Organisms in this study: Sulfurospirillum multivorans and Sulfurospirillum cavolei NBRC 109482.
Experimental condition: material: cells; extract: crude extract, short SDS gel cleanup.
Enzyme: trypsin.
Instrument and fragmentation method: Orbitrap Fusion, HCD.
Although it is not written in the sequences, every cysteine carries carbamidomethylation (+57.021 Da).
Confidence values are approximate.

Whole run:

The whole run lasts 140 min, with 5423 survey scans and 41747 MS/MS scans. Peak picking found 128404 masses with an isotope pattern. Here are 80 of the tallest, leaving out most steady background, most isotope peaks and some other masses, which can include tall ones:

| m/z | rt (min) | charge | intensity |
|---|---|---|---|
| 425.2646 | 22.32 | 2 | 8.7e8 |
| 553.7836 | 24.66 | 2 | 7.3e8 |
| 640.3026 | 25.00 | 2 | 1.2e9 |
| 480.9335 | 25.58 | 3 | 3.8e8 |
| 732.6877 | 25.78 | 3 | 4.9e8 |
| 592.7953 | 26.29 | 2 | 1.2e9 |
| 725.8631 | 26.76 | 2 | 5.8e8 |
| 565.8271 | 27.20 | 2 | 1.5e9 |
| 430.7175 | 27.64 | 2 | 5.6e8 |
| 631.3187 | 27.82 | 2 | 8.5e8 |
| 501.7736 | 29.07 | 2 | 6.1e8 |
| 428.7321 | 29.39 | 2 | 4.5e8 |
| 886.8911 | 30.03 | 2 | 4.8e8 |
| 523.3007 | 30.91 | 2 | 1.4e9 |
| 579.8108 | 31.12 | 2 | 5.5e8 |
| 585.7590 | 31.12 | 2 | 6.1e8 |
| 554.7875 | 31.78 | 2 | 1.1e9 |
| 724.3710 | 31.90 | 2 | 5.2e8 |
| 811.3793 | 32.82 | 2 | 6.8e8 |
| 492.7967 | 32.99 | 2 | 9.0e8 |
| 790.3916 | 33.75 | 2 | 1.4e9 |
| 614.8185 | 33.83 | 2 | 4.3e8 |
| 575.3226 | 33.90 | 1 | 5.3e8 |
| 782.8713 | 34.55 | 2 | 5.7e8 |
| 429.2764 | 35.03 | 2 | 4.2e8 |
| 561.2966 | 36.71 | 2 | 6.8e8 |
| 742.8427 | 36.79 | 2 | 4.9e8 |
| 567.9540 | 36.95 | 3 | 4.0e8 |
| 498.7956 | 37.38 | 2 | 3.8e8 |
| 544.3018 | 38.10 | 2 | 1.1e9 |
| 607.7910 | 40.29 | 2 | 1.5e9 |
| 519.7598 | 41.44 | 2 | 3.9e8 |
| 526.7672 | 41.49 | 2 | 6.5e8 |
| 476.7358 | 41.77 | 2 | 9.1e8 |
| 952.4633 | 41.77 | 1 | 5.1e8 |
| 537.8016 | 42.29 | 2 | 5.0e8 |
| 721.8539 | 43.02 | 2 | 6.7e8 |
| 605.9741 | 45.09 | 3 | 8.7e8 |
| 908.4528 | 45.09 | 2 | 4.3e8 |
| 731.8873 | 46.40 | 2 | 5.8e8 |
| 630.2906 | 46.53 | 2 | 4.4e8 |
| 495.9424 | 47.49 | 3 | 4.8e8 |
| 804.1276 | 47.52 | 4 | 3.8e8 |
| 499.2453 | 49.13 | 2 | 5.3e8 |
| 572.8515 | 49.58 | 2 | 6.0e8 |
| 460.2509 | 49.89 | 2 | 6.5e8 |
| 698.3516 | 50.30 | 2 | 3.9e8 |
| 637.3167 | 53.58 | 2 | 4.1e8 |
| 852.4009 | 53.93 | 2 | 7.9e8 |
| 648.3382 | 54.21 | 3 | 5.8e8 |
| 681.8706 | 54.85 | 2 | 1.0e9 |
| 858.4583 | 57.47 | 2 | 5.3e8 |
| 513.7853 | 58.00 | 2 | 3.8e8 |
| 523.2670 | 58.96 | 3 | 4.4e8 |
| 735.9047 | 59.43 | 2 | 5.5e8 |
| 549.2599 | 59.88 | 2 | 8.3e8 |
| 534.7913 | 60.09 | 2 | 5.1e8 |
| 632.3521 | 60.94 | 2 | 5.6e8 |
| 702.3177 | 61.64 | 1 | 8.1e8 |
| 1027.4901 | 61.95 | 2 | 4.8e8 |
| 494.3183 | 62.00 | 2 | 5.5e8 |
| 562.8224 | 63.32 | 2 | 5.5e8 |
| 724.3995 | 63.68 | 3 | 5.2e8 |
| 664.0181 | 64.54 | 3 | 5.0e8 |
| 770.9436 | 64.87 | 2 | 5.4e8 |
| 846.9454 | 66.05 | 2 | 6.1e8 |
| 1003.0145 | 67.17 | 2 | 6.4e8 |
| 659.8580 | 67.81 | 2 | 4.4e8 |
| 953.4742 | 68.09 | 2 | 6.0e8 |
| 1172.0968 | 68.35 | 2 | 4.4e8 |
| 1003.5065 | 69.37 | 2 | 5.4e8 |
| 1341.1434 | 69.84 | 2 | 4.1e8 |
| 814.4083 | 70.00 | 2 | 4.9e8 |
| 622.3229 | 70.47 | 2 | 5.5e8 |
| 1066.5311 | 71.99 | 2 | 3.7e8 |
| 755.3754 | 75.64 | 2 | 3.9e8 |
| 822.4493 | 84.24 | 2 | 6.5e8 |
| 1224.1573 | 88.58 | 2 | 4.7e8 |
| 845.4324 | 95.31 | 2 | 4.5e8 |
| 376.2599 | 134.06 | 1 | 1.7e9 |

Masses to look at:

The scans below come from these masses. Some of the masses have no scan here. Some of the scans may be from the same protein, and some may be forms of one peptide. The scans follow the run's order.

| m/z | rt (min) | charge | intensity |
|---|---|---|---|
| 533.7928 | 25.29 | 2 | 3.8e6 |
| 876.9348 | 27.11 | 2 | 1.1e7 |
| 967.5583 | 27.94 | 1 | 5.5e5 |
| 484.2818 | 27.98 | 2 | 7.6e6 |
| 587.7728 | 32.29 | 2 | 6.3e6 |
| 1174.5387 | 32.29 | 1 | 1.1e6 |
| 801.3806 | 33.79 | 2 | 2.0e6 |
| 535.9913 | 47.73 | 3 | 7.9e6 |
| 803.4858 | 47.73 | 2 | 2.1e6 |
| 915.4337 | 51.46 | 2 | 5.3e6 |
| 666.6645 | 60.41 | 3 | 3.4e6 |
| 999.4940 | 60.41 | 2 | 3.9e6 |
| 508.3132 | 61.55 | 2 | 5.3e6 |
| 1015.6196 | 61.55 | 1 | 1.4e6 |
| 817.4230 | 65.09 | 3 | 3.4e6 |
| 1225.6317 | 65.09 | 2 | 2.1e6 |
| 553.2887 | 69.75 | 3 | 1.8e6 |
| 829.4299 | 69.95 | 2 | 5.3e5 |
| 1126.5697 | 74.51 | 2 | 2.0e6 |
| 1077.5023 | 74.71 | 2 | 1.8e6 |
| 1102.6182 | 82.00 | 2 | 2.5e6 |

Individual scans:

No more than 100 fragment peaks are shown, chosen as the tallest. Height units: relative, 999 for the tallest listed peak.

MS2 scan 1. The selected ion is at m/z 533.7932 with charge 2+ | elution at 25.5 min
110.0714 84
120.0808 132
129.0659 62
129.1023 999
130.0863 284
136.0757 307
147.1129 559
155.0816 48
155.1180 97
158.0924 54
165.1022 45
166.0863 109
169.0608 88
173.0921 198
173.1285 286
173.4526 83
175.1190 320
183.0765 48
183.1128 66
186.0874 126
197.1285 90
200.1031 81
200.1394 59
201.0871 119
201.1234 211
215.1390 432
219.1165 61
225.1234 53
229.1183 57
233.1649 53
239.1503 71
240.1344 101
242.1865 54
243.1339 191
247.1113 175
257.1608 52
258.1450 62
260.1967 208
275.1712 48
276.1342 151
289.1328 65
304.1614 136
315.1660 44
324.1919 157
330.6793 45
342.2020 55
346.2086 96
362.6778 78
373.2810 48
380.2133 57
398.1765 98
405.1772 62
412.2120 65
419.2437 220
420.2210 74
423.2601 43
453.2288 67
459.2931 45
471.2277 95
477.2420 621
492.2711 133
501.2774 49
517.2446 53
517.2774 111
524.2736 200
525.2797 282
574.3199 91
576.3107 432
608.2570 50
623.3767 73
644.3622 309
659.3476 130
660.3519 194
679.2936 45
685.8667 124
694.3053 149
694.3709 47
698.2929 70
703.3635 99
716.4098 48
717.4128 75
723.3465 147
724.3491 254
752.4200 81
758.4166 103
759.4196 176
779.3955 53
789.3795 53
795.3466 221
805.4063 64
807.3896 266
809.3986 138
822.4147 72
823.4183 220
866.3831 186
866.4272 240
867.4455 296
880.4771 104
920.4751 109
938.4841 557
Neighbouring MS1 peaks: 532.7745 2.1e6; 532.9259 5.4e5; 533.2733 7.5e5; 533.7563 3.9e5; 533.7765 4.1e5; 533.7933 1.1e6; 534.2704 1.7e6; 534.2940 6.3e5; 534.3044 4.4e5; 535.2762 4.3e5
Matches:
1. KADESYLLK (0.99)
Fragment assignments: 129.1023 [y1-H2O], 130.0863 [y1-NH3], 136.0757 [immonium Y], 147.1129 [y1], 183.1128 [b2-NH3], 200.1394 [b2], 242.1865 [y2-H2O], 260.1967 [y2], 315.1660 [b3], 373.2810 [y3], 525.2797 [precursor-NH3 2+], 623.3767 [y5], 694.3053 [b6], 752.4200 [y6], 779.3955 [a7], 789.3795 [b7-H2O], 807.3896 [b7], 867.4455 [y7], 920.4751 [b8], 938.4841 [y8]
Further peaks fit a co-eluting peptide: EIVM[Oxidation]VGGSTR (2+), giving 175.1190 [y1], 243.1339 [b2], 342.2020 [b3], 420.2210 [y4], 477.2420 [y5], 576.3107 [y6], 723.3465 [y7], 822.4147 [y8]

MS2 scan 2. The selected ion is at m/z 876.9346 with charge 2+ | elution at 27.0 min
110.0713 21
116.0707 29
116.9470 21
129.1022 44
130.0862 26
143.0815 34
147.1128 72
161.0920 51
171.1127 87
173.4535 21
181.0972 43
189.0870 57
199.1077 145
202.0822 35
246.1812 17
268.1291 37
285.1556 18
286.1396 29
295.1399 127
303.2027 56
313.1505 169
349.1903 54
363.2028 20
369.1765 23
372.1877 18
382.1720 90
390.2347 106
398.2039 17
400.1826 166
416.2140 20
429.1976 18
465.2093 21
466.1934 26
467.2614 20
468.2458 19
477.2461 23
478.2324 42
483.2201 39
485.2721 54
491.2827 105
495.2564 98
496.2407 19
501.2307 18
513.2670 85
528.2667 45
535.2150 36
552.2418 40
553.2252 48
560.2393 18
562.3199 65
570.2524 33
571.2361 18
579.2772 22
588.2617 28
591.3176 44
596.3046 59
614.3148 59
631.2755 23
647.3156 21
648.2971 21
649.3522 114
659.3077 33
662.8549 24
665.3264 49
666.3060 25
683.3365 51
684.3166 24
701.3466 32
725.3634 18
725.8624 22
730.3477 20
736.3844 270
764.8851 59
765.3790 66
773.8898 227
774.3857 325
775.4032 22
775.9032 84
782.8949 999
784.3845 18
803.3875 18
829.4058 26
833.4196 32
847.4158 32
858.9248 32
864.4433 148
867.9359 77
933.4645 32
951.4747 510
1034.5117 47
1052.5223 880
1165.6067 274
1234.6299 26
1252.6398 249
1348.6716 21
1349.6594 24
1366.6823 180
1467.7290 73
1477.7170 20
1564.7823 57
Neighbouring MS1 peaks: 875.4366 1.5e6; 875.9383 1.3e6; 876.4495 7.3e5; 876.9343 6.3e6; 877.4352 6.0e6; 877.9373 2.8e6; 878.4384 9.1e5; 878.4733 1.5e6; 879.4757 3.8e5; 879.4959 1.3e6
Matches:
1. STPTNSLTSQSSATSGVK (0.99)
Fragment assignments: 129.1022 [y1-H2O], 130.0862 [y1-NH3], 147.1128 [y1], 161.0920 [a2], 171.1127 [internal TP-CO], 181.0972 [internal TP-H2O], 189.0870 [b2], 199.1077 [internal TP], 202.0822 [internal NS], 246.1812 [y2], 268.1291 [b3-H2O], 286.1396 [b3], 295.1399 [internal PTN-H2O], 303.2027 [y3], 313.1505 [internal PTN], 369.1765 [b4-H2O], 390.2347 [y4], 400.1826 [internal PTNS], 416.2140 [internal TNSL], 483.2201 [b5-H2O], 491.2827 [y5], 501.2307 [b5], 513.2670 [internal PTNSL], 562.3199 [y6], 570.2524 [b6-H2O], 571.2361 [b6-NH3], 588.2617 [b6], 614.3148 [internal PTNSLT], 649.3522 [y7], 683.3365 [b7-H2O], 684.3166 [b7-NH3], 701.3466 [b7], 725.3634 [y15-H2O 2+], 725.8624 [y15-H2O 2+ iso1], 736.3844 [y8], 773.8898 [y16-H2O 2+], 774.3857 [y16-NH3 2+], 782.8949 [y16 2+], 784.3845 [b8-H2O], 833.4196 [y17 2+], 847.4158 [y9-NH3], 864.4433 [y9], 867.9359 [precursor-H2O 2+], 933.4645 [y10-H2O], 951.4747 [y10], 1034.5117 [y11-H2O], 1052.5223 [y11], 1165.6067 [y12], 1234.6299 [y13-H2O], 1252.6398 [y13], 1348.6716 [y14-H2O], 1349.6594 [y14-NH3], 1366.6823 [y14], 1467.7290 [y15], 1564.7823 [y16]

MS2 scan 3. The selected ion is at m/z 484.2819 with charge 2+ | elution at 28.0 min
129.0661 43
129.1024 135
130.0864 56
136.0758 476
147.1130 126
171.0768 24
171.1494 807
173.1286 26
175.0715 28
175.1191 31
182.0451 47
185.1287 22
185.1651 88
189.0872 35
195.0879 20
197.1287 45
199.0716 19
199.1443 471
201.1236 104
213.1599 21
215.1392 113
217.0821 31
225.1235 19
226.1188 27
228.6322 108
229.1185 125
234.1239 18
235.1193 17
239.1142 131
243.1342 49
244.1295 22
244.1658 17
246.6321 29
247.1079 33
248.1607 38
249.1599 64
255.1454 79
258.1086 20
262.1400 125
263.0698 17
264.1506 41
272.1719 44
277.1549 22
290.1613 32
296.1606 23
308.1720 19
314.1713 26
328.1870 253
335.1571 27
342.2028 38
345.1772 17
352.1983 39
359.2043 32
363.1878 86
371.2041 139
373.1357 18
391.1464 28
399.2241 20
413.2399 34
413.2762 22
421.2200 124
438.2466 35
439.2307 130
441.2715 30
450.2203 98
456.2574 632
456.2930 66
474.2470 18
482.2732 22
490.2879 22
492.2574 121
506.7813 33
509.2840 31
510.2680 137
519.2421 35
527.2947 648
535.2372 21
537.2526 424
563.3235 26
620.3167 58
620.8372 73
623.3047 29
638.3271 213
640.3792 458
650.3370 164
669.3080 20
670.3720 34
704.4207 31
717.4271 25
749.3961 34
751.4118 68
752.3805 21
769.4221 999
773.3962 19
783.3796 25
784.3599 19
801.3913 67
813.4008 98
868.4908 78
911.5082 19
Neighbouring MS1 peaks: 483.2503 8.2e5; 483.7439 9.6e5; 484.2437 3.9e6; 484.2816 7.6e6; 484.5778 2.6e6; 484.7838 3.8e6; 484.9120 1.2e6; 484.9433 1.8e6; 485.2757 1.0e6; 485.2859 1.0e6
Matches:
1. VVEIAPSPR (0.99)
Fragment assignments: 171.1494 [a2], 175.1191 [y1], 185.1287 [internal IA], 199.1443 [b2], 201.1236 [internal VE-CO], 215.1392 [internal EI-CO], 225.1235 [internal EI-H2O], 228.6322 [y4 2+], 229.1185 [internal VE], 243.1342 [internal EI], 255.1454 [y2-NH3], 264.1506 [y5 2+], 272.1719 [y2], 296.1606 [internal EIA-H2O], 314.1713 [internal EIA], 328.1870 [b3], 342.2028 [internal VEI], 359.2043 [y3], 413.2399 [internal VEIA], 413.2762 [a4], 438.2466 [y4-H2O], 439.2307 [y4-NH3], 441.2715 [b4], 456.2574 [y4], 509.2840 [y5-H2O], 510.2680 [y5-NH3], 527.2947 [y5], 640.3792 [y6], 751.4118 [y7-H2O], 769.4221 [y7], 868.4908 [y8]
Further peaks fit a co-eluting peptide: HTLSAQYISSTDK (3+), giving 147.1130 [y1], 239.1142 [b2], 262.1400 [y2], 352.1983 [b3], 363.1878 [y3], 450.2203 [y4], 537.2526 [y5], 638.3271 [b6], 650.3370 [y6], 801.3913 [b7], 813.4008 [y7]

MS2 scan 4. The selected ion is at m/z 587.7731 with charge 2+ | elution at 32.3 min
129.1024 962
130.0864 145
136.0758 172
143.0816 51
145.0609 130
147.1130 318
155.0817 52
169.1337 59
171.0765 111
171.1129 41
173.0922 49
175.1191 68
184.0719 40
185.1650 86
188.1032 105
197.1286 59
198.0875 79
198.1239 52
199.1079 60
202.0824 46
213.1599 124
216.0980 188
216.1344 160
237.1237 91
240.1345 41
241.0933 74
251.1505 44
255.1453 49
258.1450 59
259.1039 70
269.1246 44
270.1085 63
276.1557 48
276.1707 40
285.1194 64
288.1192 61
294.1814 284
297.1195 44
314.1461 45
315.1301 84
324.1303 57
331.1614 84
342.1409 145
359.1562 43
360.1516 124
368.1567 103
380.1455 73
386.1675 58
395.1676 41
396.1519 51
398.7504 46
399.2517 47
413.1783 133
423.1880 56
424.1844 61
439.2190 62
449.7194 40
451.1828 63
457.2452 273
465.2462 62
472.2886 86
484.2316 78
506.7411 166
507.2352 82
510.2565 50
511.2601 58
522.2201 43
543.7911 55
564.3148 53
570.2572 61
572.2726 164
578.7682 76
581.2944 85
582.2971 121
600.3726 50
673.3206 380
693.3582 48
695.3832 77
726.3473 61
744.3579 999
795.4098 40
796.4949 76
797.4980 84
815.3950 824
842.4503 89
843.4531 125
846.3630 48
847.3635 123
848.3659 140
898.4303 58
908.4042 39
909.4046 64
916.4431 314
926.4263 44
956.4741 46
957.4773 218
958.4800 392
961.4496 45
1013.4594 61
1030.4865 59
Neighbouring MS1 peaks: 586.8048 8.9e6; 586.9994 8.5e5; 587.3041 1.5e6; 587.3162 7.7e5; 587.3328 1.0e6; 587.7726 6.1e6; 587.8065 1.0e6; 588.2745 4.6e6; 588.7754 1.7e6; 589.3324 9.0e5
Matches:
1. GSNTAATDYFK (0.99)
Fragment assignments: 129.1024 [y1-H2O], 130.0864 [y1-NH3], 136.0758 [immonium Y], 143.0816 [internal AA], 145.0609 [b2], 147.1130 [y1], 155.0817 [internal TA-H2O], 173.0922 [internal TA], 184.0719 [internal SN-H2O], 188.1032 [internal NT-CO], 198.0875 [internal NT-H2O], 202.0824 [internal SN], 216.0980 [internal NT], 241.0933 [b3-H2O], 259.1039 [b3], 270.1085 [internal ATD-H2O], 276.1707 [y2-H2O], 288.1192 [internal ATD], 294.1814 [y2], 342.1409 [b4-H2O], 359.1562 [internal AATD], 360.1516 [b4], 380.1455 [internal TDY], 413.1783 [b5-H2O], 449.7194 [y8-H2O 2+], 451.1828 [internal ATDY], 457.2452 [y3], 506.7411 [y9-H2O 2+], 507.2352 [y9-NH3 2+], 572.2726 [y4], 578.7682 [precursor-H2O 2+], 673.3206 [y5], 726.3473 [y6-H2O], 744.3579 [y6], 815.3950 [y7], 898.4303 [y8-H2O], 916.4431 [y8], 1013.4594 [y9-NH3], 1030.4865 [y9]
Further peaks fit a co-eluting peptide: SKDFIAAYEK (2+), giving 216.1344 [b2], 276.1557 [y2], 331.1614 [b3], 439.2190 [y3], 510.2565 [y4], 581.2944 [y5], 956.4741 [y8]

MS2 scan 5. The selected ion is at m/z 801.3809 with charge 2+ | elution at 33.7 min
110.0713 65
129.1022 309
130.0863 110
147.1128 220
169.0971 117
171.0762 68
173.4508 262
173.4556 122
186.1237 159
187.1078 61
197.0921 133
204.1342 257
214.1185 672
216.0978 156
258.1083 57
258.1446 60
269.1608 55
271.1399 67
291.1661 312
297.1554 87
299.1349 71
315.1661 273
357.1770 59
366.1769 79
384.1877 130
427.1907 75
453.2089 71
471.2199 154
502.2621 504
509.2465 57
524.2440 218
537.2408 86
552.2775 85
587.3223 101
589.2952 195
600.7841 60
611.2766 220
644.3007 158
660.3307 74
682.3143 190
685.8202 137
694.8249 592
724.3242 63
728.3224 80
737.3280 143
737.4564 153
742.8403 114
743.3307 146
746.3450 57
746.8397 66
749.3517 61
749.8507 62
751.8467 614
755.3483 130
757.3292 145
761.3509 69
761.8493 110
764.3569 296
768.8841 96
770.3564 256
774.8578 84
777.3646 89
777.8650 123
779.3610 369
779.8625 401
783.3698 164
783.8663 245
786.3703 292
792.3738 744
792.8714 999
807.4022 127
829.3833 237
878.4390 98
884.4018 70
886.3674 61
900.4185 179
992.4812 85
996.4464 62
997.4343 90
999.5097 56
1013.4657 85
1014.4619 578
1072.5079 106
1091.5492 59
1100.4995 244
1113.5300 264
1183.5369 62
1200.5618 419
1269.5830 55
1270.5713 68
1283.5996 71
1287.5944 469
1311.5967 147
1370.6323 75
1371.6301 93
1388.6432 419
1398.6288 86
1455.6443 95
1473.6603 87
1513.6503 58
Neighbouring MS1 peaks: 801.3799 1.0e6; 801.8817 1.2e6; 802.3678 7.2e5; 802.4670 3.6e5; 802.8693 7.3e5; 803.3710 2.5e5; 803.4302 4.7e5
Matches: no peptide assigned

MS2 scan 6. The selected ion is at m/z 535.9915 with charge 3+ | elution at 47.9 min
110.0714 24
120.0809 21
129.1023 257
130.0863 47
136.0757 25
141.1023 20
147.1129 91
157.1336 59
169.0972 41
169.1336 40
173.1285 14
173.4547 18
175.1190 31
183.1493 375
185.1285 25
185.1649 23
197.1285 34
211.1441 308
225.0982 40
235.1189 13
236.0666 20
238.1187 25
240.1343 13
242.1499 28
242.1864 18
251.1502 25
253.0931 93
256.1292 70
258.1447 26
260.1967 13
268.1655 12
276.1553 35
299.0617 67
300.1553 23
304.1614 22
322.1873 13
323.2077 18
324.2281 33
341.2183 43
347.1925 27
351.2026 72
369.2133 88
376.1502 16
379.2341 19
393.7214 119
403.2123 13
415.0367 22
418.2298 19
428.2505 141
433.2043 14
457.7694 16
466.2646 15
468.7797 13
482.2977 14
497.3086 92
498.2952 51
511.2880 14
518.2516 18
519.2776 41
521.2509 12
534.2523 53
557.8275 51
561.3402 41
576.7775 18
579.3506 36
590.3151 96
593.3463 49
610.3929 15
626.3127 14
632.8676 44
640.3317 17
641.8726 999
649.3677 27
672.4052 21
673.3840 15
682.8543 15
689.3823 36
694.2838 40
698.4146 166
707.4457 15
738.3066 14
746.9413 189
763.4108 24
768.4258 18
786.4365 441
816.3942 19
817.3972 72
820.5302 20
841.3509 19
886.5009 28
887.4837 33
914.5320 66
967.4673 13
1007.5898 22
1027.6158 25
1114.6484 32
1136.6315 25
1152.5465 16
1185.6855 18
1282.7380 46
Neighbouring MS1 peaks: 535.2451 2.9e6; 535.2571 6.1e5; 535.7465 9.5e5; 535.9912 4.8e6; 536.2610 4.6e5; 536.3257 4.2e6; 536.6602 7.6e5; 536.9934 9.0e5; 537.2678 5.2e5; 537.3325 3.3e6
Matches:
1. IPLPASLKPVATAAEK (0.99)
Fragment assignments: 129.1023 [y1-H2O], 130.0863 [y1-NH3], 141.1023 [internal PA-CO], 147.1129 [y1], 169.0972 [internal PA], 169.1336 [internal PV-CO], 183.1493 [a2], 197.1285 [internal PV], 211.1441 [b2], 238.1187 [internal PAS-H2O], 242.1864 [internal LK], 256.1292 [internal PAS], 258.1447 [y2-H2O], 268.1655 [internal PVA], 276.1553 [y2], 324.2281 [b3], 347.1925 [y3], 369.2133 [internal LPAS], 379.2341 [internal PLPA], 393.7214 [y8 2+], 418.2298 [y4], 428.2505 [y13 3+], 457.7694 [y9 2+], 466.2646 [internal PLPAS], 497.3086 [internal PASLK], 498.2952 [y15 3+], 511.2880 [internal PVATAA], 519.2776 [y5], 557.8275 [y11 2+], 561.3402 [b6-H2O], 579.3506 [b6], 590.3151 [y6], 593.3463 [y12 2+], 632.8676 [y13-H2O 2+], 641.8726 [y13 2+], 689.3823 [y7], 698.4146 [y14 2+], 746.9413 [y15 2+], 768.4258 [y8-H2O], 786.4365 [y8], 820.5302 [b8], 914.5320 [y9], 1027.6158 [y10], 1114.6484 [y11], 1185.6855 [y12], 1282.7380 [y13]

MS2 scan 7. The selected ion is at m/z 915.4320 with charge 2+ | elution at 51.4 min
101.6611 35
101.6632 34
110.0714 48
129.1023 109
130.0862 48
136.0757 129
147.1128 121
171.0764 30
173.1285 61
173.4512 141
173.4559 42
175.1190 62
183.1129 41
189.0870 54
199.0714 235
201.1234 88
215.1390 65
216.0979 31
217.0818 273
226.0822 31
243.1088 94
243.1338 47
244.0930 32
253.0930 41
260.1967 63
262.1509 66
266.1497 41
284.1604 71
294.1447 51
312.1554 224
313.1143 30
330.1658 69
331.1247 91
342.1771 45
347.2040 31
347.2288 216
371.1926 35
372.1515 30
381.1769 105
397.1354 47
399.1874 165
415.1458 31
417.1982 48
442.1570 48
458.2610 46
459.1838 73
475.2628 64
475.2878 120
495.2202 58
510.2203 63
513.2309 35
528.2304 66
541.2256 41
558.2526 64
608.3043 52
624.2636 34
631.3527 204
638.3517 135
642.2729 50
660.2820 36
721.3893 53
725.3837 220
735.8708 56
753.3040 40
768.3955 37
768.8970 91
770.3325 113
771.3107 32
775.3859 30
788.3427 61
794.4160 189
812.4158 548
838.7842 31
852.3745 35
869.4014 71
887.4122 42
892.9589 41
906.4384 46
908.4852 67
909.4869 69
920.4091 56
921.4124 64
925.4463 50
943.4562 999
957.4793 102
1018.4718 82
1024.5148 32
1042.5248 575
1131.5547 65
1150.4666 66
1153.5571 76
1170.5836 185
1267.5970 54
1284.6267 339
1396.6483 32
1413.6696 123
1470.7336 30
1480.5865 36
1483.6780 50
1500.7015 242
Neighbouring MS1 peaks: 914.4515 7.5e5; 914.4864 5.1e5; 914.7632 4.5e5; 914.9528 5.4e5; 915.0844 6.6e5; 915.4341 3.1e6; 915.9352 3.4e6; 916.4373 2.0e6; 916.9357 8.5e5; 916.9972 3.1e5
Matches:
1. ESISENQVMSSYQSLK (0.99)
Fragment assignments: 129.1023 [y1-H2O], 130.0862 [y1-NH3], 136.0757 [immonium Y], 147.1128 [y1], 173.1285 [internal SI-CO], 183.1129 [internal SI-H2O], 189.0870 [a2], 199.0714 [b2-H2O], 201.1234 [internal SI], 216.0979 [internal QS], 217.0818 [b2], 226.0822 [internal EN-H2O], 243.1088 [internal NQ], 244.0930 [internal EN], 260.1967 [y2], 312.1554 [b3-H2O], 313.1143 [internal SEN-H2O], 330.1658 [b3], 331.1247 [internal SEN], 342.1771 [internal NQV], 347.2288 [y3], 372.1515 [internal ENQ], 399.1874 [b4-H2O], 417.1982 [b4], 458.2610 [y4-NH3], 459.1838 [internal SENQ], 475.2878 [y4], 528.2304 [b5-H2O], 638.3517 [y5], 642.2729 [b6-H2O], 660.2820 [b6], 725.3837 [y6], 770.3325 [b7-H2O], 771.3107 [b7-NH3], 788.3427 [b7], 812.4158 [y7], 869.4014 [b8-H2O], 887.4122 [b8], 925.4463 [y8-H2O], 943.4562 [y8], 1024.5148 [y9-H2O], 1042.5248 [y9], 1153.5571 [y10-NH3], 1170.5836 [y10], 1267.5970 [y11-NH3], 1284.6267 [y11], 1396.6483 [y12-NH3], 1413.6696 [y12], 1483.6780 [y13-NH3], 1500.7015 [y13]

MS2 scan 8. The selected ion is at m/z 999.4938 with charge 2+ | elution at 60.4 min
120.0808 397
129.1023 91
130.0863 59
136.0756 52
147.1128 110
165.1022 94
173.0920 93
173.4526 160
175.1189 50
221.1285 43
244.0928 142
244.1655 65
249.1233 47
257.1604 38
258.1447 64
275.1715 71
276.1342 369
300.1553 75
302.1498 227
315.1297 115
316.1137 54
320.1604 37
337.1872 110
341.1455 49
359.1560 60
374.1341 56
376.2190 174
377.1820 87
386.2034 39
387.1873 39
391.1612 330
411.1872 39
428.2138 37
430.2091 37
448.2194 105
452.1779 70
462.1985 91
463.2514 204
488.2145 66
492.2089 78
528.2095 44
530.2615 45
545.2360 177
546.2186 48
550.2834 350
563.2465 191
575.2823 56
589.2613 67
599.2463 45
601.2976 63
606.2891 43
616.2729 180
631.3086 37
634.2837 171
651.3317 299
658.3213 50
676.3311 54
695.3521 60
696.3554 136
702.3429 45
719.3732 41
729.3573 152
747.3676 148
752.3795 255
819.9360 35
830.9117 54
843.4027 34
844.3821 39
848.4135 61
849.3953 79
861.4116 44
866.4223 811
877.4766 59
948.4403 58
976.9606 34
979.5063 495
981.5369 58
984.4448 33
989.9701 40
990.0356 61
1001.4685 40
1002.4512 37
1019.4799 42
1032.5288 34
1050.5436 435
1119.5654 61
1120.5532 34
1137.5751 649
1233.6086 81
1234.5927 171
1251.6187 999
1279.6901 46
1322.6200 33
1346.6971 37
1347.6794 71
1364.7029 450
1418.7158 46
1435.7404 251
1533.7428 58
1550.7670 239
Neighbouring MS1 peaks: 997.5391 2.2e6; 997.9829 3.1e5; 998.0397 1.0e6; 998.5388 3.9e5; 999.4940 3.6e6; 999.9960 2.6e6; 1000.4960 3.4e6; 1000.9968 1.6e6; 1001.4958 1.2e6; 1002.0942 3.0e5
Matches:
1. ATFQDALNSAINTTSSTQK (0.99)
Fragment assignments: 120.0808 [immonium F], 129.1023 [y1-H2O], 130.0863 [y1-NH3], 147.1128 [y1], 173.0920 [b2], 221.1285 [internal TF-CO], 244.0928 [internal QD], 249.1233 [internal TF], 257.1604 [y2-H2O], 258.1447 [y2-NH3], 275.1715 [y2], 276.1342 [internal FQ], 300.1553 [internal DAL], 302.1498 [b3-H2O], 315.1297 [internal QDA], 320.1604 [b3], 376.2190 [y3], 377.1820 [internal TFQ], 386.2034 [internal ALNS], 391.1612 [internal FQD], 428.2138 [internal QDAL], 430.2091 [b4-H2O], 448.2194 [b4], 462.1985 [internal FQDA], 463.2514 [y4], 492.2089 [internal TFQD], 545.2360 [b5-H2O], 546.2186 [b5-NH3], 550.2834 [y5], 563.2465 [b5], 606.2891 [a6], 616.2729 [b6-H2O], 634.2837 [b6], 651.3317 [y6], 719.3732 [a7], 729.3573 [b7-H2O], 747.3676 [b7], 752.3795 [y7], 830.9117 [y16-H2O 2+], 843.4027 [b8-H2O], 844.3821 [b8-NH3], 848.4135 [y8-H2O], 849.3953 [y8-NH3], 861.4116 [b8], 866.4223 [y8], 948.4403 [b9], 979.5063 [y9], 1001.4685 [b10-H2O], 1002.4512 [b10-NH3], 1019.4799 [b10], 1032.5288 [y10-H2O], 1050.5436 [y10], 1119.5654 [y11-H2O], 1120.5532 [y11-NH3], 1137.5751 [y11], 1233.6086 [y12-H2O], 1234.5927 [y12-NH3], 1251.6187 [y12], 1346.6971 [y13-H2O], 1364.7029 [y13], 1418.7158 [y14-NH3], 1435.7404 [y14], 1533.7428 [y15-NH3], 1550.7670 [y15]

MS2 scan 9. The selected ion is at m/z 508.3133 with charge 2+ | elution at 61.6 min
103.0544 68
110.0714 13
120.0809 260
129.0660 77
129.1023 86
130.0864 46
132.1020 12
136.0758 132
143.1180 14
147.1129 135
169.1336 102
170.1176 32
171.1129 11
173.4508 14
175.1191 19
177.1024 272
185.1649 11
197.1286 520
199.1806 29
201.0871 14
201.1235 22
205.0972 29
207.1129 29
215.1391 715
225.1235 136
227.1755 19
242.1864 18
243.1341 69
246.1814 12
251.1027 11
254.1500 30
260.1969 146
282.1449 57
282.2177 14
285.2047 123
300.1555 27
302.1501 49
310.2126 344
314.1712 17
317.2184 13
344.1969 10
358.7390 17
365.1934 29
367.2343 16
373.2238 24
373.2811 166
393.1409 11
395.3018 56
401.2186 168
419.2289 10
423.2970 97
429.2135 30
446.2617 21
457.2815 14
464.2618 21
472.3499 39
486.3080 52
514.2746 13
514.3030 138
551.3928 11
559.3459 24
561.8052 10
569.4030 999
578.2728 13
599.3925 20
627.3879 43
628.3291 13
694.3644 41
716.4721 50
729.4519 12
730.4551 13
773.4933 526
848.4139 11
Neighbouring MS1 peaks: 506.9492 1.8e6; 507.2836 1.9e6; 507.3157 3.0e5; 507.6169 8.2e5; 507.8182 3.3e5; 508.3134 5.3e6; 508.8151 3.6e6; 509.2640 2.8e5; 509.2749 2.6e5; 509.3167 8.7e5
Matches:
1. EIGFPVIIK (0.99)
Fragment assignments: 120.0809 [immonium F], 129.1023 [y1-H2O], 130.0864 [y1-NH3], 143.1180 [internal IG-CO], 147.1129 [y1], 169.1336 [internal PV-CO], 171.1129 [internal IG], 177.1024 [internal GF-CO], 197.1286 [internal PV], 199.1806 [internal II-CO], 205.0972 [internal GF], 215.1391 [a2], 225.1235 [b2-H2O], 227.1755 [internal II], 242.1864 [y2-H2O], 243.1341 [b2], 260.1969 [y2], 282.1449 [b3-H2O], 285.2047 [y5 2+], 300.1555 [b3], 302.1501 [internal GFP], 310.2126 [internal PVI], 344.1969 [internal FPV], 358.7390 [y6 2+], 373.2811 [y3], 401.2186 [internal GFPV], 423.2970 [internal PVII], 429.2135 [b4-H2O], 457.2815 [internal FPVI], 472.3499 [y4], 569.4030 [y5], 716.4721 [y6], 773.4933 [y7]
Further peaks fit a co-eluting peptide: NLHVYYGLIEAVK (3+), giving 246.1814 [y2], 317.2184 [y3], 365.1934 [b3], 446.2617 [y4], 464.2618 [b4], 559.3459 [y5], 729.4519 [y7]

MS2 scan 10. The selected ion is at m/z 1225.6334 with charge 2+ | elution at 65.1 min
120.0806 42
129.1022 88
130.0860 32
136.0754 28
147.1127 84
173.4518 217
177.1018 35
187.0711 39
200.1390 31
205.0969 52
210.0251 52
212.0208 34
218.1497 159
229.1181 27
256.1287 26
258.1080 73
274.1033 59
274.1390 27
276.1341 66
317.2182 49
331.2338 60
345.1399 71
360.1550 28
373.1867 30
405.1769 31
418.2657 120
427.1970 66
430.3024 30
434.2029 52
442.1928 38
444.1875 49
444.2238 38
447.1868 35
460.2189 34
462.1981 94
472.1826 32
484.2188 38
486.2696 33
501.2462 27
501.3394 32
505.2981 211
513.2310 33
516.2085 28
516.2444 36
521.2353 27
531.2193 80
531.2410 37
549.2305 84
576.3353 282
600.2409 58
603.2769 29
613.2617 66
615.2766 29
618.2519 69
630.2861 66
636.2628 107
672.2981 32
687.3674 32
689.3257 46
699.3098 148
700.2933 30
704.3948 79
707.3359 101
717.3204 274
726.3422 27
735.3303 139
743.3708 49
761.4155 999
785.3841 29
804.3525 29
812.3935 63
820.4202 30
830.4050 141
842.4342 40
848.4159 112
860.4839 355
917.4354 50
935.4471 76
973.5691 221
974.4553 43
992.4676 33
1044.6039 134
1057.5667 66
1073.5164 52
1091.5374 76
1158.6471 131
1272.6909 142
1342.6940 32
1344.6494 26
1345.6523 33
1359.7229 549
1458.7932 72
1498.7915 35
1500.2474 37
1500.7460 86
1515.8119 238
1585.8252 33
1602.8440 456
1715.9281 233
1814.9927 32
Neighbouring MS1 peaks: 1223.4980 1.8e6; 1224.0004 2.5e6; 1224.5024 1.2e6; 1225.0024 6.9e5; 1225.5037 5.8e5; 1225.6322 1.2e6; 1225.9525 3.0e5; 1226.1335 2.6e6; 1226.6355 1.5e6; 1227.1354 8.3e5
Matches:
1. GFAGESSVISGVSNNALVGQASSIAK (0.99)
Fragment assignments: 120.0806 [immonium F], 129.1022 [y1-H2O], 130.0860 [y1-NH3], 147.1127 [y1], 177.1018 [a2], 187.0711 [internal GE], 200.1390 [y2-H2O], 205.0969 [b2], 218.1497 [y2], 256.1287 [internal SSV-H2O], 258.1080 [internal AGE], 274.1033 [internal GES], 274.1390 [internal SSV], 276.1341 [b3], 331.2338 [y3], 345.1399 [internal AGES], 405.1769 [internal FAGE], 418.2657 [y4], 434.2029 [a5], 444.1875 [b5-H2O], 462.1981 [b5], 505.2981 [y5], 521.2353 [a6], 531.2193 [b6-H2O], 549.2305 [b6], 576.3353 [y6], 618.2519 [b7-H2O], 636.2628 [b7], 687.3674 [y7-NH3], 704.3948 [y7], 707.3359 [a8], 717.3204 [b8-H2O], 735.3303 [b8], 761.4155 [y8], 820.4202 [a9], 830.4050 [b9-H2O], 848.4159 [b9], 860.4839 [y9], 917.4354 [b10-H2O], 935.4471 [b10], 973.5691 [y10], 974.4553 [b11-H2O], 992.4676 [b11], 1044.6039 [y11], 1073.5164 [b12-H2O], 1091.5374 [b12], 1158.6471 [y12], 1272.6909 [y13], 1342.6940 [y14-NH3], 1359.7229 [y14], 1458.7932 [y15], 1498.7915 [y16-NH3], 1515.8119 [y16], 1585.8252 [y17-NH3], 1602.8440 [y17], 1715.9281 [y18], 1814.9927 [y19]

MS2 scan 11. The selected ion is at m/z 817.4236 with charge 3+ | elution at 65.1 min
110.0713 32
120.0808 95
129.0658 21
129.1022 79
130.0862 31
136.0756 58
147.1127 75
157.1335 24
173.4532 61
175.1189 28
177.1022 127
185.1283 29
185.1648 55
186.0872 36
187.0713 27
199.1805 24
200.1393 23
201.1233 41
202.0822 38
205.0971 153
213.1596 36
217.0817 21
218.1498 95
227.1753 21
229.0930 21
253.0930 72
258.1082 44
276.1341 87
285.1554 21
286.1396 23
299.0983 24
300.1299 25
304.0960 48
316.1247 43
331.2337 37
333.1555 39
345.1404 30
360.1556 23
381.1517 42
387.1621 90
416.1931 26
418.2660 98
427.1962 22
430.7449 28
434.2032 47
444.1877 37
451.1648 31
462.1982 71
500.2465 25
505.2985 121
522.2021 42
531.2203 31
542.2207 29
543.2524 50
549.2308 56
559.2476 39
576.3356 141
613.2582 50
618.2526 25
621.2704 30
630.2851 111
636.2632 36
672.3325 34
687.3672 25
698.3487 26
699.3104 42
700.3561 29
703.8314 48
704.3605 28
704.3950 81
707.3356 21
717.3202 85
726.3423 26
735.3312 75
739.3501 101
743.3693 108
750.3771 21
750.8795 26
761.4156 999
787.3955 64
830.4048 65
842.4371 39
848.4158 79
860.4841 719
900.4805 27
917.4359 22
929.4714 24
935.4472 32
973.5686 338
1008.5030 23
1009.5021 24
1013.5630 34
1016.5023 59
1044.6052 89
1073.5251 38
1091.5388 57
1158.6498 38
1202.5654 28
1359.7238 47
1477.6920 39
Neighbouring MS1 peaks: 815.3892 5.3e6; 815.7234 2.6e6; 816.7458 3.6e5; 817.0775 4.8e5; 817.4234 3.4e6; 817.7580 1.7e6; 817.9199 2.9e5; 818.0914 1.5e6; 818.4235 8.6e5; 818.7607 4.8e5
The same neutral mass as scan 10, in a different charge state and at about the same time. Recurring here: that scan's y6, y7, y8, y9, y10, y11, y12 and y14.
Matches:
1. GFAGESSVISGVSNNALVGQASSIAK (0.99)
Fragment assignments: 120.0808 [immonium F], 129.0658 [internal AG], 129.1022 [y1-H2O], 130.0862 [y1-NH3], 147.1127 [y1], 157.1335 [internal AL-CO], 177.1022 [a2], 185.1283 [internal AL], 185.1648 [internal VI-CO], 186.0872 [internal NA], 187.0713 [internal GE], 200.1393 [y2-H2O], 201.1233 [y2-NH3], 202.0822 [internal SN], 205.0971 [b2], 213.1596 [internal VI], 217.0817 [internal ES], 218.1498 [y2], 229.0930 [internal NN], 258.1082 [internal AGE], 276.1341 [b3], 285.1554 [internal VGQ], 300.1299 [internal NNA], 316.1247 [internal SNN], 331.2337 [y3], 333.1555 [b4], 345.1404 [internal AGES], 387.1621 [internal SNNA], 418.2660 [y4], 430.7449 [y9 2+], 434.2032 [a5], 444.1877 [b5-H2O], 462.1982 [b5], 505.2985 [y5], 531.2203 [b6-H2O], 549.2308 [b6], 576.3356 [y6], 618.2526 [b7-H2O], 636.2632 [b7], 687.3672 [y7-NH3], 704.3950 [y7], 707.3356 [a8], 717.3202 [b8-H2O], 735.3312 [b8], 761.4156 [y8], 830.4048 [b9-H2O], 848.4158 [b9], 860.4841 [y9], 917.4359 [b10-H2O], 935.4472 [b10], 973.5686 [y10], 1044.6052 [y11], 1073.5251 [b12-H2O], 1091.5388 [b12], 1158.6498 [y12], 1359.7238 [y14], 1477.6920 [b16]

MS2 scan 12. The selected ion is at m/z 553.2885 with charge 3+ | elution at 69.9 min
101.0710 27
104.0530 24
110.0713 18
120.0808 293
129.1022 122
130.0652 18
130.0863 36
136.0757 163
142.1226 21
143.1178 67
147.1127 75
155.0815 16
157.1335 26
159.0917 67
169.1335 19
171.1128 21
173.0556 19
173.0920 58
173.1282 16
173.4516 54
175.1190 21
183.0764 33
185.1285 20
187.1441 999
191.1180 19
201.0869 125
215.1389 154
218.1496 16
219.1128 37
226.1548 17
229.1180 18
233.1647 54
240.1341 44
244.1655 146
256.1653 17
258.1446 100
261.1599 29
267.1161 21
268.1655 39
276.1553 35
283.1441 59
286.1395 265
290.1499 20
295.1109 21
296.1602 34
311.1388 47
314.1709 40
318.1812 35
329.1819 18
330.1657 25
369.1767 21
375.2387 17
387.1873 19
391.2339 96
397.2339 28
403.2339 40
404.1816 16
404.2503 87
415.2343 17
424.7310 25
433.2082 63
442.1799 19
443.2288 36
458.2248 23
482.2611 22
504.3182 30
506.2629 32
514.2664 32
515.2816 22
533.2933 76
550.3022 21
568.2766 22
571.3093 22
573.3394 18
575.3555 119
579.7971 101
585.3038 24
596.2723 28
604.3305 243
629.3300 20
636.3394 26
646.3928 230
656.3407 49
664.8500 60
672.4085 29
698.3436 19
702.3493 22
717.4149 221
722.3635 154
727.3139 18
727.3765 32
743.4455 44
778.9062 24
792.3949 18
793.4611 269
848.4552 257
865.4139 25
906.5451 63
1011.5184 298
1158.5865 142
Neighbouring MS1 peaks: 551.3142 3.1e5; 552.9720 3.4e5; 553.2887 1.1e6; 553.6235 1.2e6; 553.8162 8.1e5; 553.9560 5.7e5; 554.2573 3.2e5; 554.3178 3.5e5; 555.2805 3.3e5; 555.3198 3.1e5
Matches:
1. TLDGLFYMIAEKEK (0.99)
Fragment assignments: 104.0530 [immonium M], 120.0808 [immonium F], 129.1022 [y1-H2O], 130.0863 [y1-NH3], 136.0757 [immonium Y], 143.1178 [internal GL-CO], 147.1127 [y1], 157.1335 [internal IA-CO], 171.1128 [internal GL], 173.0556 [internal DG], 173.0920 [internal AE-CO], 183.0764 [internal AE-H2O], 185.1285 [internal IA], 187.1441 [a2], 201.0869 [internal AE], 215.1389 [b2], 229.1180 [internal LD], 233.1647 [internal LF-CO], 258.1446 [y2-H2O], 261.1599 [internal LF], 267.1161 [internal YM-CO], 276.1553 [y2], 283.1441 [internal FY-CO], 286.1395 [internal LDG], 295.1109 [internal YM], 296.1602 [internal IAE-H2O], 311.1388 [internal FY], 314.1709 [internal IAE], 318.1812 [internal GLF], 329.1819 [internal AEK], 330.1657 [b3], 369.1767 [b4-H2O], 387.1873 [b4], 404.2503 [y3], 424.7310 [y7 2+], 433.2082 [internal DGLF], 442.1799 [internal FYM], 458.2248 [internal AEKE], 482.2611 [b5-H2O], 506.2629 [y8 2+], 515.2816 [y4-H2O], 533.2933 [y4], 579.7971 [y9 2+], 604.3305 [y5], 629.3300 [b6-H2O], 636.3394 [y10 2+], 656.3407 [y11-NH3 2+], 664.8500 [y11 2+], 717.4149 [y6], 722.3635 [y12 2+], 778.9062 [y13 2+], 792.3949 [b7-H2O], 848.4552 [y7], 1011.5184 [y8], 1158.5865 [y9]

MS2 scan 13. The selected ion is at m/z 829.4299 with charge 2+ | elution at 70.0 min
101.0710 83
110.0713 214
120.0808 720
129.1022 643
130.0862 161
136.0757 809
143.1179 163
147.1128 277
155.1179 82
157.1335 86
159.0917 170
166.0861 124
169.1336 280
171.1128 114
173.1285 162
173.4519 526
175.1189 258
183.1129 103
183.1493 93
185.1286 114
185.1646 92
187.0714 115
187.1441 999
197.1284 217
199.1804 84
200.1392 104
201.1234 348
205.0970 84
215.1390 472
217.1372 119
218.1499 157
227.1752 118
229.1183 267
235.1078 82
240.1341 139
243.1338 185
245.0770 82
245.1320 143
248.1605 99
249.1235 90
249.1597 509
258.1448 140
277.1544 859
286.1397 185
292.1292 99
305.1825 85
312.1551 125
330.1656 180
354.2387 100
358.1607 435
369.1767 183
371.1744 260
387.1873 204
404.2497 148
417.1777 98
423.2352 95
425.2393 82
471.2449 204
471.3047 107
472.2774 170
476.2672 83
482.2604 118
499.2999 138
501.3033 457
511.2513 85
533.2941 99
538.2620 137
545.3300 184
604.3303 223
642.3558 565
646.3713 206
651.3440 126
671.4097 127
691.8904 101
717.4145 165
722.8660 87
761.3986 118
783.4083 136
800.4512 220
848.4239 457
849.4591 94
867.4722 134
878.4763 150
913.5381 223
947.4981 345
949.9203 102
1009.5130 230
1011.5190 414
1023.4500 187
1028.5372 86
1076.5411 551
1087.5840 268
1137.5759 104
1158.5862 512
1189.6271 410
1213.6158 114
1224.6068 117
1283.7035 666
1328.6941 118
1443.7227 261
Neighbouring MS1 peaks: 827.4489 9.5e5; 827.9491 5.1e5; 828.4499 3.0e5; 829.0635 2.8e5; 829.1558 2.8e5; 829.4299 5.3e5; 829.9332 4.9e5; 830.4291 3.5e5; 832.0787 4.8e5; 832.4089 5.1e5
Same neutral mass as scan 12, in a different charge state and at about the same time. Recurring here: scan 12's b4, y1, y3, y4, y5, y6, y8 and y9.
Matches:
1. TLDGLFYMIAEKEK (0.99)
Fragment assignments: 120.0808 [immonium F], 129.1022 [y1-H2O], 130.0862 [y1-NH3], 136.0757 [immonium Y], 147.1128 [y1], 187.1441 [a2], 197.1284 [b2-H2O], 215.1390 [b2], 258.1448 [y2-H2O], 286.1397 [internal LDG], 312.1551 [b3-H2O], 330.1656 [b3], 369.1767 [b4-H2O], 387.1873 [b4], 404.2497 [y3], 482.2604 [b5-H2O], 533.2941 [y4], 604.3303 [y5], 717.4145 [y6], 1011.5190 [y8], 1158.5862 [y9], 1328.6941 [y11], 1443.7227 [y12]
Further peaks fit a co-eluting peptide: EGFTSQMNLIDTFR (2+), giving 175.1189 [y1], 187.0714 [b2], 423.2352 [y3], 538.2620 [y4], 651.3440 [y5], 878.4763 [y7], 1009.5130 [y8], 1137.5759 [y9], 1224.6068 [y10]

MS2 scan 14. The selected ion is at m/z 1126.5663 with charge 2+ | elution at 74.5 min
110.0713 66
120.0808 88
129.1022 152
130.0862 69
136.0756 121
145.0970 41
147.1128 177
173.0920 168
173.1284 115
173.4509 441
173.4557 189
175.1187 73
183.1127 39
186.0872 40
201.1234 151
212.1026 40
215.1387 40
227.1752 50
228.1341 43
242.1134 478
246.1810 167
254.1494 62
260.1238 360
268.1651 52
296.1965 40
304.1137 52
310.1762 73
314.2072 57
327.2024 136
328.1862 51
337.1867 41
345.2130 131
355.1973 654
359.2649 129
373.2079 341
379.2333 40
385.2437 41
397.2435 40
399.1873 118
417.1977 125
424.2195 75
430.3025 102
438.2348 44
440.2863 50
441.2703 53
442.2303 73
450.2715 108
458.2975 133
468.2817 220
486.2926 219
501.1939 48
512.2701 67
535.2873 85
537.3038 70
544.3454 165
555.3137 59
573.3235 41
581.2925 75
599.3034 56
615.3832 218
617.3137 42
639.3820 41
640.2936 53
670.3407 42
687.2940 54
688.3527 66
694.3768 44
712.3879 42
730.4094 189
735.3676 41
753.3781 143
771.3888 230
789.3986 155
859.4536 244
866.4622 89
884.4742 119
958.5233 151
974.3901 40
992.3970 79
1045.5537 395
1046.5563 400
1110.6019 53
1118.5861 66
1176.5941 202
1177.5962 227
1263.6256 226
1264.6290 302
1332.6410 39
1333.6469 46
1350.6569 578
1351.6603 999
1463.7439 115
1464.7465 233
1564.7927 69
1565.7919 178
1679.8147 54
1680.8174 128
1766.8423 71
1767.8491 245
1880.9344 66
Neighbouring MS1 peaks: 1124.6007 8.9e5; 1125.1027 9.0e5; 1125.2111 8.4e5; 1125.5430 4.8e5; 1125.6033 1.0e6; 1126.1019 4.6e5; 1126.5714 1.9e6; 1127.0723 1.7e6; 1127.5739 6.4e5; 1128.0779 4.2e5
Matches:
1. TASILSDTISSMSVEDANAIVK (0.99)
Fragment assignments: 129.1022 [y1-H2O], 130.0862 [y1-NH3], 145.0970 [a2], 147.1128 [y1], 173.0920 [b2], 173.1284 [internal SI-CO], 183.1127 [internal SI-H2O], 186.0872 [internal AN], 201.1234 [internal SI], 215.1387 [internal TI], 227.1752 [internal IL], 242.1134 [b3-H2O], 246.1810 [y2], 260.1238 [b3], 296.1965 [internal SIL-H2O], 304.1137 [internal SDT], 314.2072 [internal SIL], 345.2130 [a4], 355.1973 [b4-H2O], 359.2649 [y3], 373.2079 [b4], 385.2437 [internal ASIL], 417.1977 [internal LSDT], 430.3025 [y4], 458.2975 [a5], 468.2817 [b5-H2O], 486.2926 [b5], 544.3454 [y5], 555.3137 [b6-H2O], 573.3235 [b6], 615.3832 [y6], 670.3407 [b7-H2O], 688.3527 [b7], 730.4094 [y7], 771.3888 [b8-H2O], 789.3986 [b8], 859.4536 [y8], 884.4742 [b9-H2O], 958.5233 [y9], 1045.5537 [y10], 1046.5563 [y10 iso1], 1176.5941 [y11], 1177.5962 [y11 iso1], 1263.6256 [y12], 1264.6290 [y12 iso1], 1332.6410 [y13-H2O], 1333.6469 [y13-H2O iso1], 1350.6569 [y13], 1463.7439 [y14], 1564.7927 [y15], 1679.8147 [y16], 1766.8423 [y17]

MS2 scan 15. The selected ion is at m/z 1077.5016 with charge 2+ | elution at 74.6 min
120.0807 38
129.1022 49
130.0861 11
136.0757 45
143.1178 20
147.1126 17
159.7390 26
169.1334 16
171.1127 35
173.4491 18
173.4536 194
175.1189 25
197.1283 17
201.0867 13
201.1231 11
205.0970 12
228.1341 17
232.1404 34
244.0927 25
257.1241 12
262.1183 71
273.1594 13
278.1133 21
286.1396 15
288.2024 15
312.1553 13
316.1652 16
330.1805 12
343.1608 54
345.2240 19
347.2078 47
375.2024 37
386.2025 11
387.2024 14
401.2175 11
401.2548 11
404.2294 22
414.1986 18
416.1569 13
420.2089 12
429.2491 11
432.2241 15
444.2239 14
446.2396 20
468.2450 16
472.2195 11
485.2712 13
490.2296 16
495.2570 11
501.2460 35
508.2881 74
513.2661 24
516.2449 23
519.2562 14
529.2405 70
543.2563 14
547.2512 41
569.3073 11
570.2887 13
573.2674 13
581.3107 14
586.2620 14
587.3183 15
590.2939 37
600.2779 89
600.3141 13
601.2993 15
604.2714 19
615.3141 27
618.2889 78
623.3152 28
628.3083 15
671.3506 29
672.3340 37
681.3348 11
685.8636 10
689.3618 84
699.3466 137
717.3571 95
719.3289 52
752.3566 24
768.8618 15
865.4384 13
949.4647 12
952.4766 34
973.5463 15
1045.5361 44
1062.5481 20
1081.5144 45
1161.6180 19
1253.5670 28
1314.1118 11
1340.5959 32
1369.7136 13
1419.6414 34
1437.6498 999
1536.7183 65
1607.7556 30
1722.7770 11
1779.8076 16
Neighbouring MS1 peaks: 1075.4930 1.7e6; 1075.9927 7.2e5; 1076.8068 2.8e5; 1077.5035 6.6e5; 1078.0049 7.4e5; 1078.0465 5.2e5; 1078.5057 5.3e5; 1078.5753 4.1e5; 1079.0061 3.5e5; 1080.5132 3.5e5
Matches:
1. GFGLGDAVPSGDESIEDYIGR (0.99)
Fragment assignments: 120.0807 [immonium F], 136.0757 [immonium Y], 143.1178 [internal GL-CO], 169.1334 [internal VP-CO], 171.1127 [internal GL], 175.1189 [y1], 197.1283 [internal VP], 201.1231 [internal SI], 205.0970 [b2], 228.1341 [internal GLG], 232.1404 [y2], 244.0927 [internal GDA], 262.1183 [b3], 286.1396 [internal LGD], 343.1608 [internal GLGD], 345.2240 [y3], 347.2078 [a4], 375.2024 [b4], 404.2294 [a5], 432.2241 [b5], 508.2881 [y4], 519.2562 [a6], 529.2405 [b6-H2O], 547.2512 [b6], 590.2939 [a7], 600.2779 [b7-H2O], 618.2889 [b7], 623.3152 [y5], 689.3618 [a8], 699.3466 [b8-H2O], 717.3571 [b8], 719.3289 [y13 2+], 752.3566 [y6], 768.8618 [y14 2+], 865.4384 [y7], 952.4766 [y8], 1081.5144 [y9], 1253.5670 [y11], 1340.5959 [y12], 1419.6414 [y13-H2O], 1437.6498 [y13], 1536.7183 [y14], 1607.7556 [y15], 1722.7770 [y16], 1779.8076 [y17]

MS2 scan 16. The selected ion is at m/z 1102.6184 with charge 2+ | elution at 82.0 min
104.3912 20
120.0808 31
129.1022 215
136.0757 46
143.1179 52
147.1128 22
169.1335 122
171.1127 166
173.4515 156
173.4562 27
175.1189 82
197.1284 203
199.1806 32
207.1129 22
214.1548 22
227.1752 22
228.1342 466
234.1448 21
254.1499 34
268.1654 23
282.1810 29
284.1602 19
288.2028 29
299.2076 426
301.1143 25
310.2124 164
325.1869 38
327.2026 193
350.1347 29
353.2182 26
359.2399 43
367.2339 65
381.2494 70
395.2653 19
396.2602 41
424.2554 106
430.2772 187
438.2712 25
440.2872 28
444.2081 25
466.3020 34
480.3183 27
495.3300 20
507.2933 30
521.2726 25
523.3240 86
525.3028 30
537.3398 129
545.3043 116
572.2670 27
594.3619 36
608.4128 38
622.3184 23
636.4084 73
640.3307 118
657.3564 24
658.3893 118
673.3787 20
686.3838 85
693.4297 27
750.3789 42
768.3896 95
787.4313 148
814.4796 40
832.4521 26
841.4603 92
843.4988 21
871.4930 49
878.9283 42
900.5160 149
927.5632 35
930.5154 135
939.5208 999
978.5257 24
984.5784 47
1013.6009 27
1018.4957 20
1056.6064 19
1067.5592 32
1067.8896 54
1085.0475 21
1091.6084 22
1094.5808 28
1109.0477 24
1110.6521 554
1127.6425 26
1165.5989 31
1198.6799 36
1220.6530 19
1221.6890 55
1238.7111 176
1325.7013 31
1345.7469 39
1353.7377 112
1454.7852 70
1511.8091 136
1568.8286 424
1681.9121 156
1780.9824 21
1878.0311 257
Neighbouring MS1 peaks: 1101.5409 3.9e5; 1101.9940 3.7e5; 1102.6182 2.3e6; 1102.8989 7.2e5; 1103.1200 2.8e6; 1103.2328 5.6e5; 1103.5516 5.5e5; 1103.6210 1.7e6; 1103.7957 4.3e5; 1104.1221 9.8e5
Matches:
1. AVGVPVLGGTDQPILEIDAAIR (0.99)
Fragment assignments: 143.1179 [a2], 169.1335 [internal VP-CO], 171.1127 [b2], 175.1189 [y1], 197.1284 [internal VP], 199.1806 [internal IL-CO], 227.1752 [internal IL], 228.1342 [b3], 254.1499 [internal GVP], 288.2028 [y2], 299.2076 [a4], 310.2124 [internal PVL], 327.2026 [b4], 353.2182 [internal VGVP], 359.2399 [y3], 367.2339 [internal PVLG], 396.2602 [a5], 424.2554 [b5], 430.2772 [y4], 495.3300 [a6], 523.3240 [b6], 525.3028 [internal PVLGGT], 545.3043 [y5], 608.4128 [a7], 636.4084 [b7], 658.3893 [y6], 693.4297 [b8], 787.4313 [y7], 832.4521 [y16-H2O 2+], 841.4603 [y16 2+], 900.5160 [y8], 930.5154 [y18-H2O 2+], 939.5208 [y18 2+], 1013.6009 [y9], 1094.5808 [b12], 1110.6521 [y10], 1221.6890 [y11-NH3], 1238.7111 [y11], 1353.7377 [y12], 1454.7852 [y13], 1511.8091 [y14], 1568.8286 [y15], 1681.9121 [y16], 1780.9824 [y17], 1878.0311 [y18]

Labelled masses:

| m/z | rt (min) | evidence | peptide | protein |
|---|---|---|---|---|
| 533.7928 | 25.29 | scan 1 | KADESYLLK | 2-oxoglutarate carboxylase (A0AA86DZ02) |
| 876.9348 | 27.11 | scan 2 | STPTNSLTSQSSATSGVK | DUF4197 domain-containing protein (A0AA86AQL1) |
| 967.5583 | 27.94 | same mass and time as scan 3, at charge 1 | VVEIAPSPR | 2-oxoglutarate carboxylase (A0AA86DZ02) |
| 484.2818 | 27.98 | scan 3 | VVEIAPSPR | 2-oxoglutarate carboxylase (A0AA86DZ02) |
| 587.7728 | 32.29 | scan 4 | GSNTAATDYFK | DUF4197 domain-containing protein (A0AA86AQL1) |
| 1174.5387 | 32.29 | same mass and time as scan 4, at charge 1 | GSNTAATDYFK | DUF4197 domain-containing protein (A0AA86AQL1) |
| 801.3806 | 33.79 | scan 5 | unknown | - |
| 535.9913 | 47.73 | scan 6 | IPLPASLKPVATAAEK | DUF4197 domain-containing protein (A0AA86AQL1) |
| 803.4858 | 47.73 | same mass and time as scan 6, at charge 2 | IPLPASLKPVATAAEK | DUF4197 domain-containing protein (A0AA86AQL1) |
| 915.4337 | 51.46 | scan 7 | ESISENQVMSSYQSLK | DUF4197 domain-containing protein (A0AA86AQL1) |
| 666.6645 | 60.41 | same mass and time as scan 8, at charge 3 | ATFQDALNSAINTTSSTQK | DUF4197 domain-containing protein (A0AA86AQL1) |
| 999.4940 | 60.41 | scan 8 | ATFQDALNSAINTTSSTQK | DUF4197 domain-containing protein (A0AA86AQL1) |
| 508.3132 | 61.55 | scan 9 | EIGFPVIIK | 2-oxoglutarate carboxylase (A0AA86DZ02) |
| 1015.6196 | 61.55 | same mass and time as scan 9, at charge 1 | EIGFPVIIK | 2-oxoglutarate carboxylase (A0AA86DZ02) |
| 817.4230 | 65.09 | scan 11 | GFAGESSVISGVSNNALVGQASSIAK | DUF4197 domain-containing protein (A0AA86AQL1) |
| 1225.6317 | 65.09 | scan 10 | GFAGESSVISGVSNNALVGQASSIAK | DUF4197 domain-containing protein (A0AA86AQL1) |
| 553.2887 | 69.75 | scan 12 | TLDGLFYMIAEKEK | DUF4197 domain-containing protein (A0AA86AQL1) |
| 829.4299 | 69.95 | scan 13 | TLDGLFYMIAEKEK | DUF4197 domain-containing protein (A0AA86AQL1) |
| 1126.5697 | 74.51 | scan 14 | TASILSDTISSMSVEDANAIVK | DUF4197 domain-containing protein (A0AA86AQL1) |
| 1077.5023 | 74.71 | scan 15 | GFGLGDAVPSGDESIEDYIGR | DUF4197 domain-containing protein (A0AA86AQL1) |
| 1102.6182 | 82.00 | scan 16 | AVGVPVLGGTDQPILEIDAAIR | 2-oxoglutarate carboxylase (A0AA86DZ02) |

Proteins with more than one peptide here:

- Scans 1, 3, 9 and 16: 4 peptides of 2-oxoglutarate carboxylase (SMUL_2577, A0AA86DZ02). These scans cover residues 48-56, 128-149, 153-161 and 241-249 of its 481 residues.
- Scans 2, 4, 6, 7, 8, 10, 11, 12, 13, 14 and 15: 9 peptides of DUF4197 domain-containing protein (SMUL_2632, A0AA86AQL1). These scans cover residues 17-53, 81-96, 121-153, 170-232 and 234-247 of its 267 residues.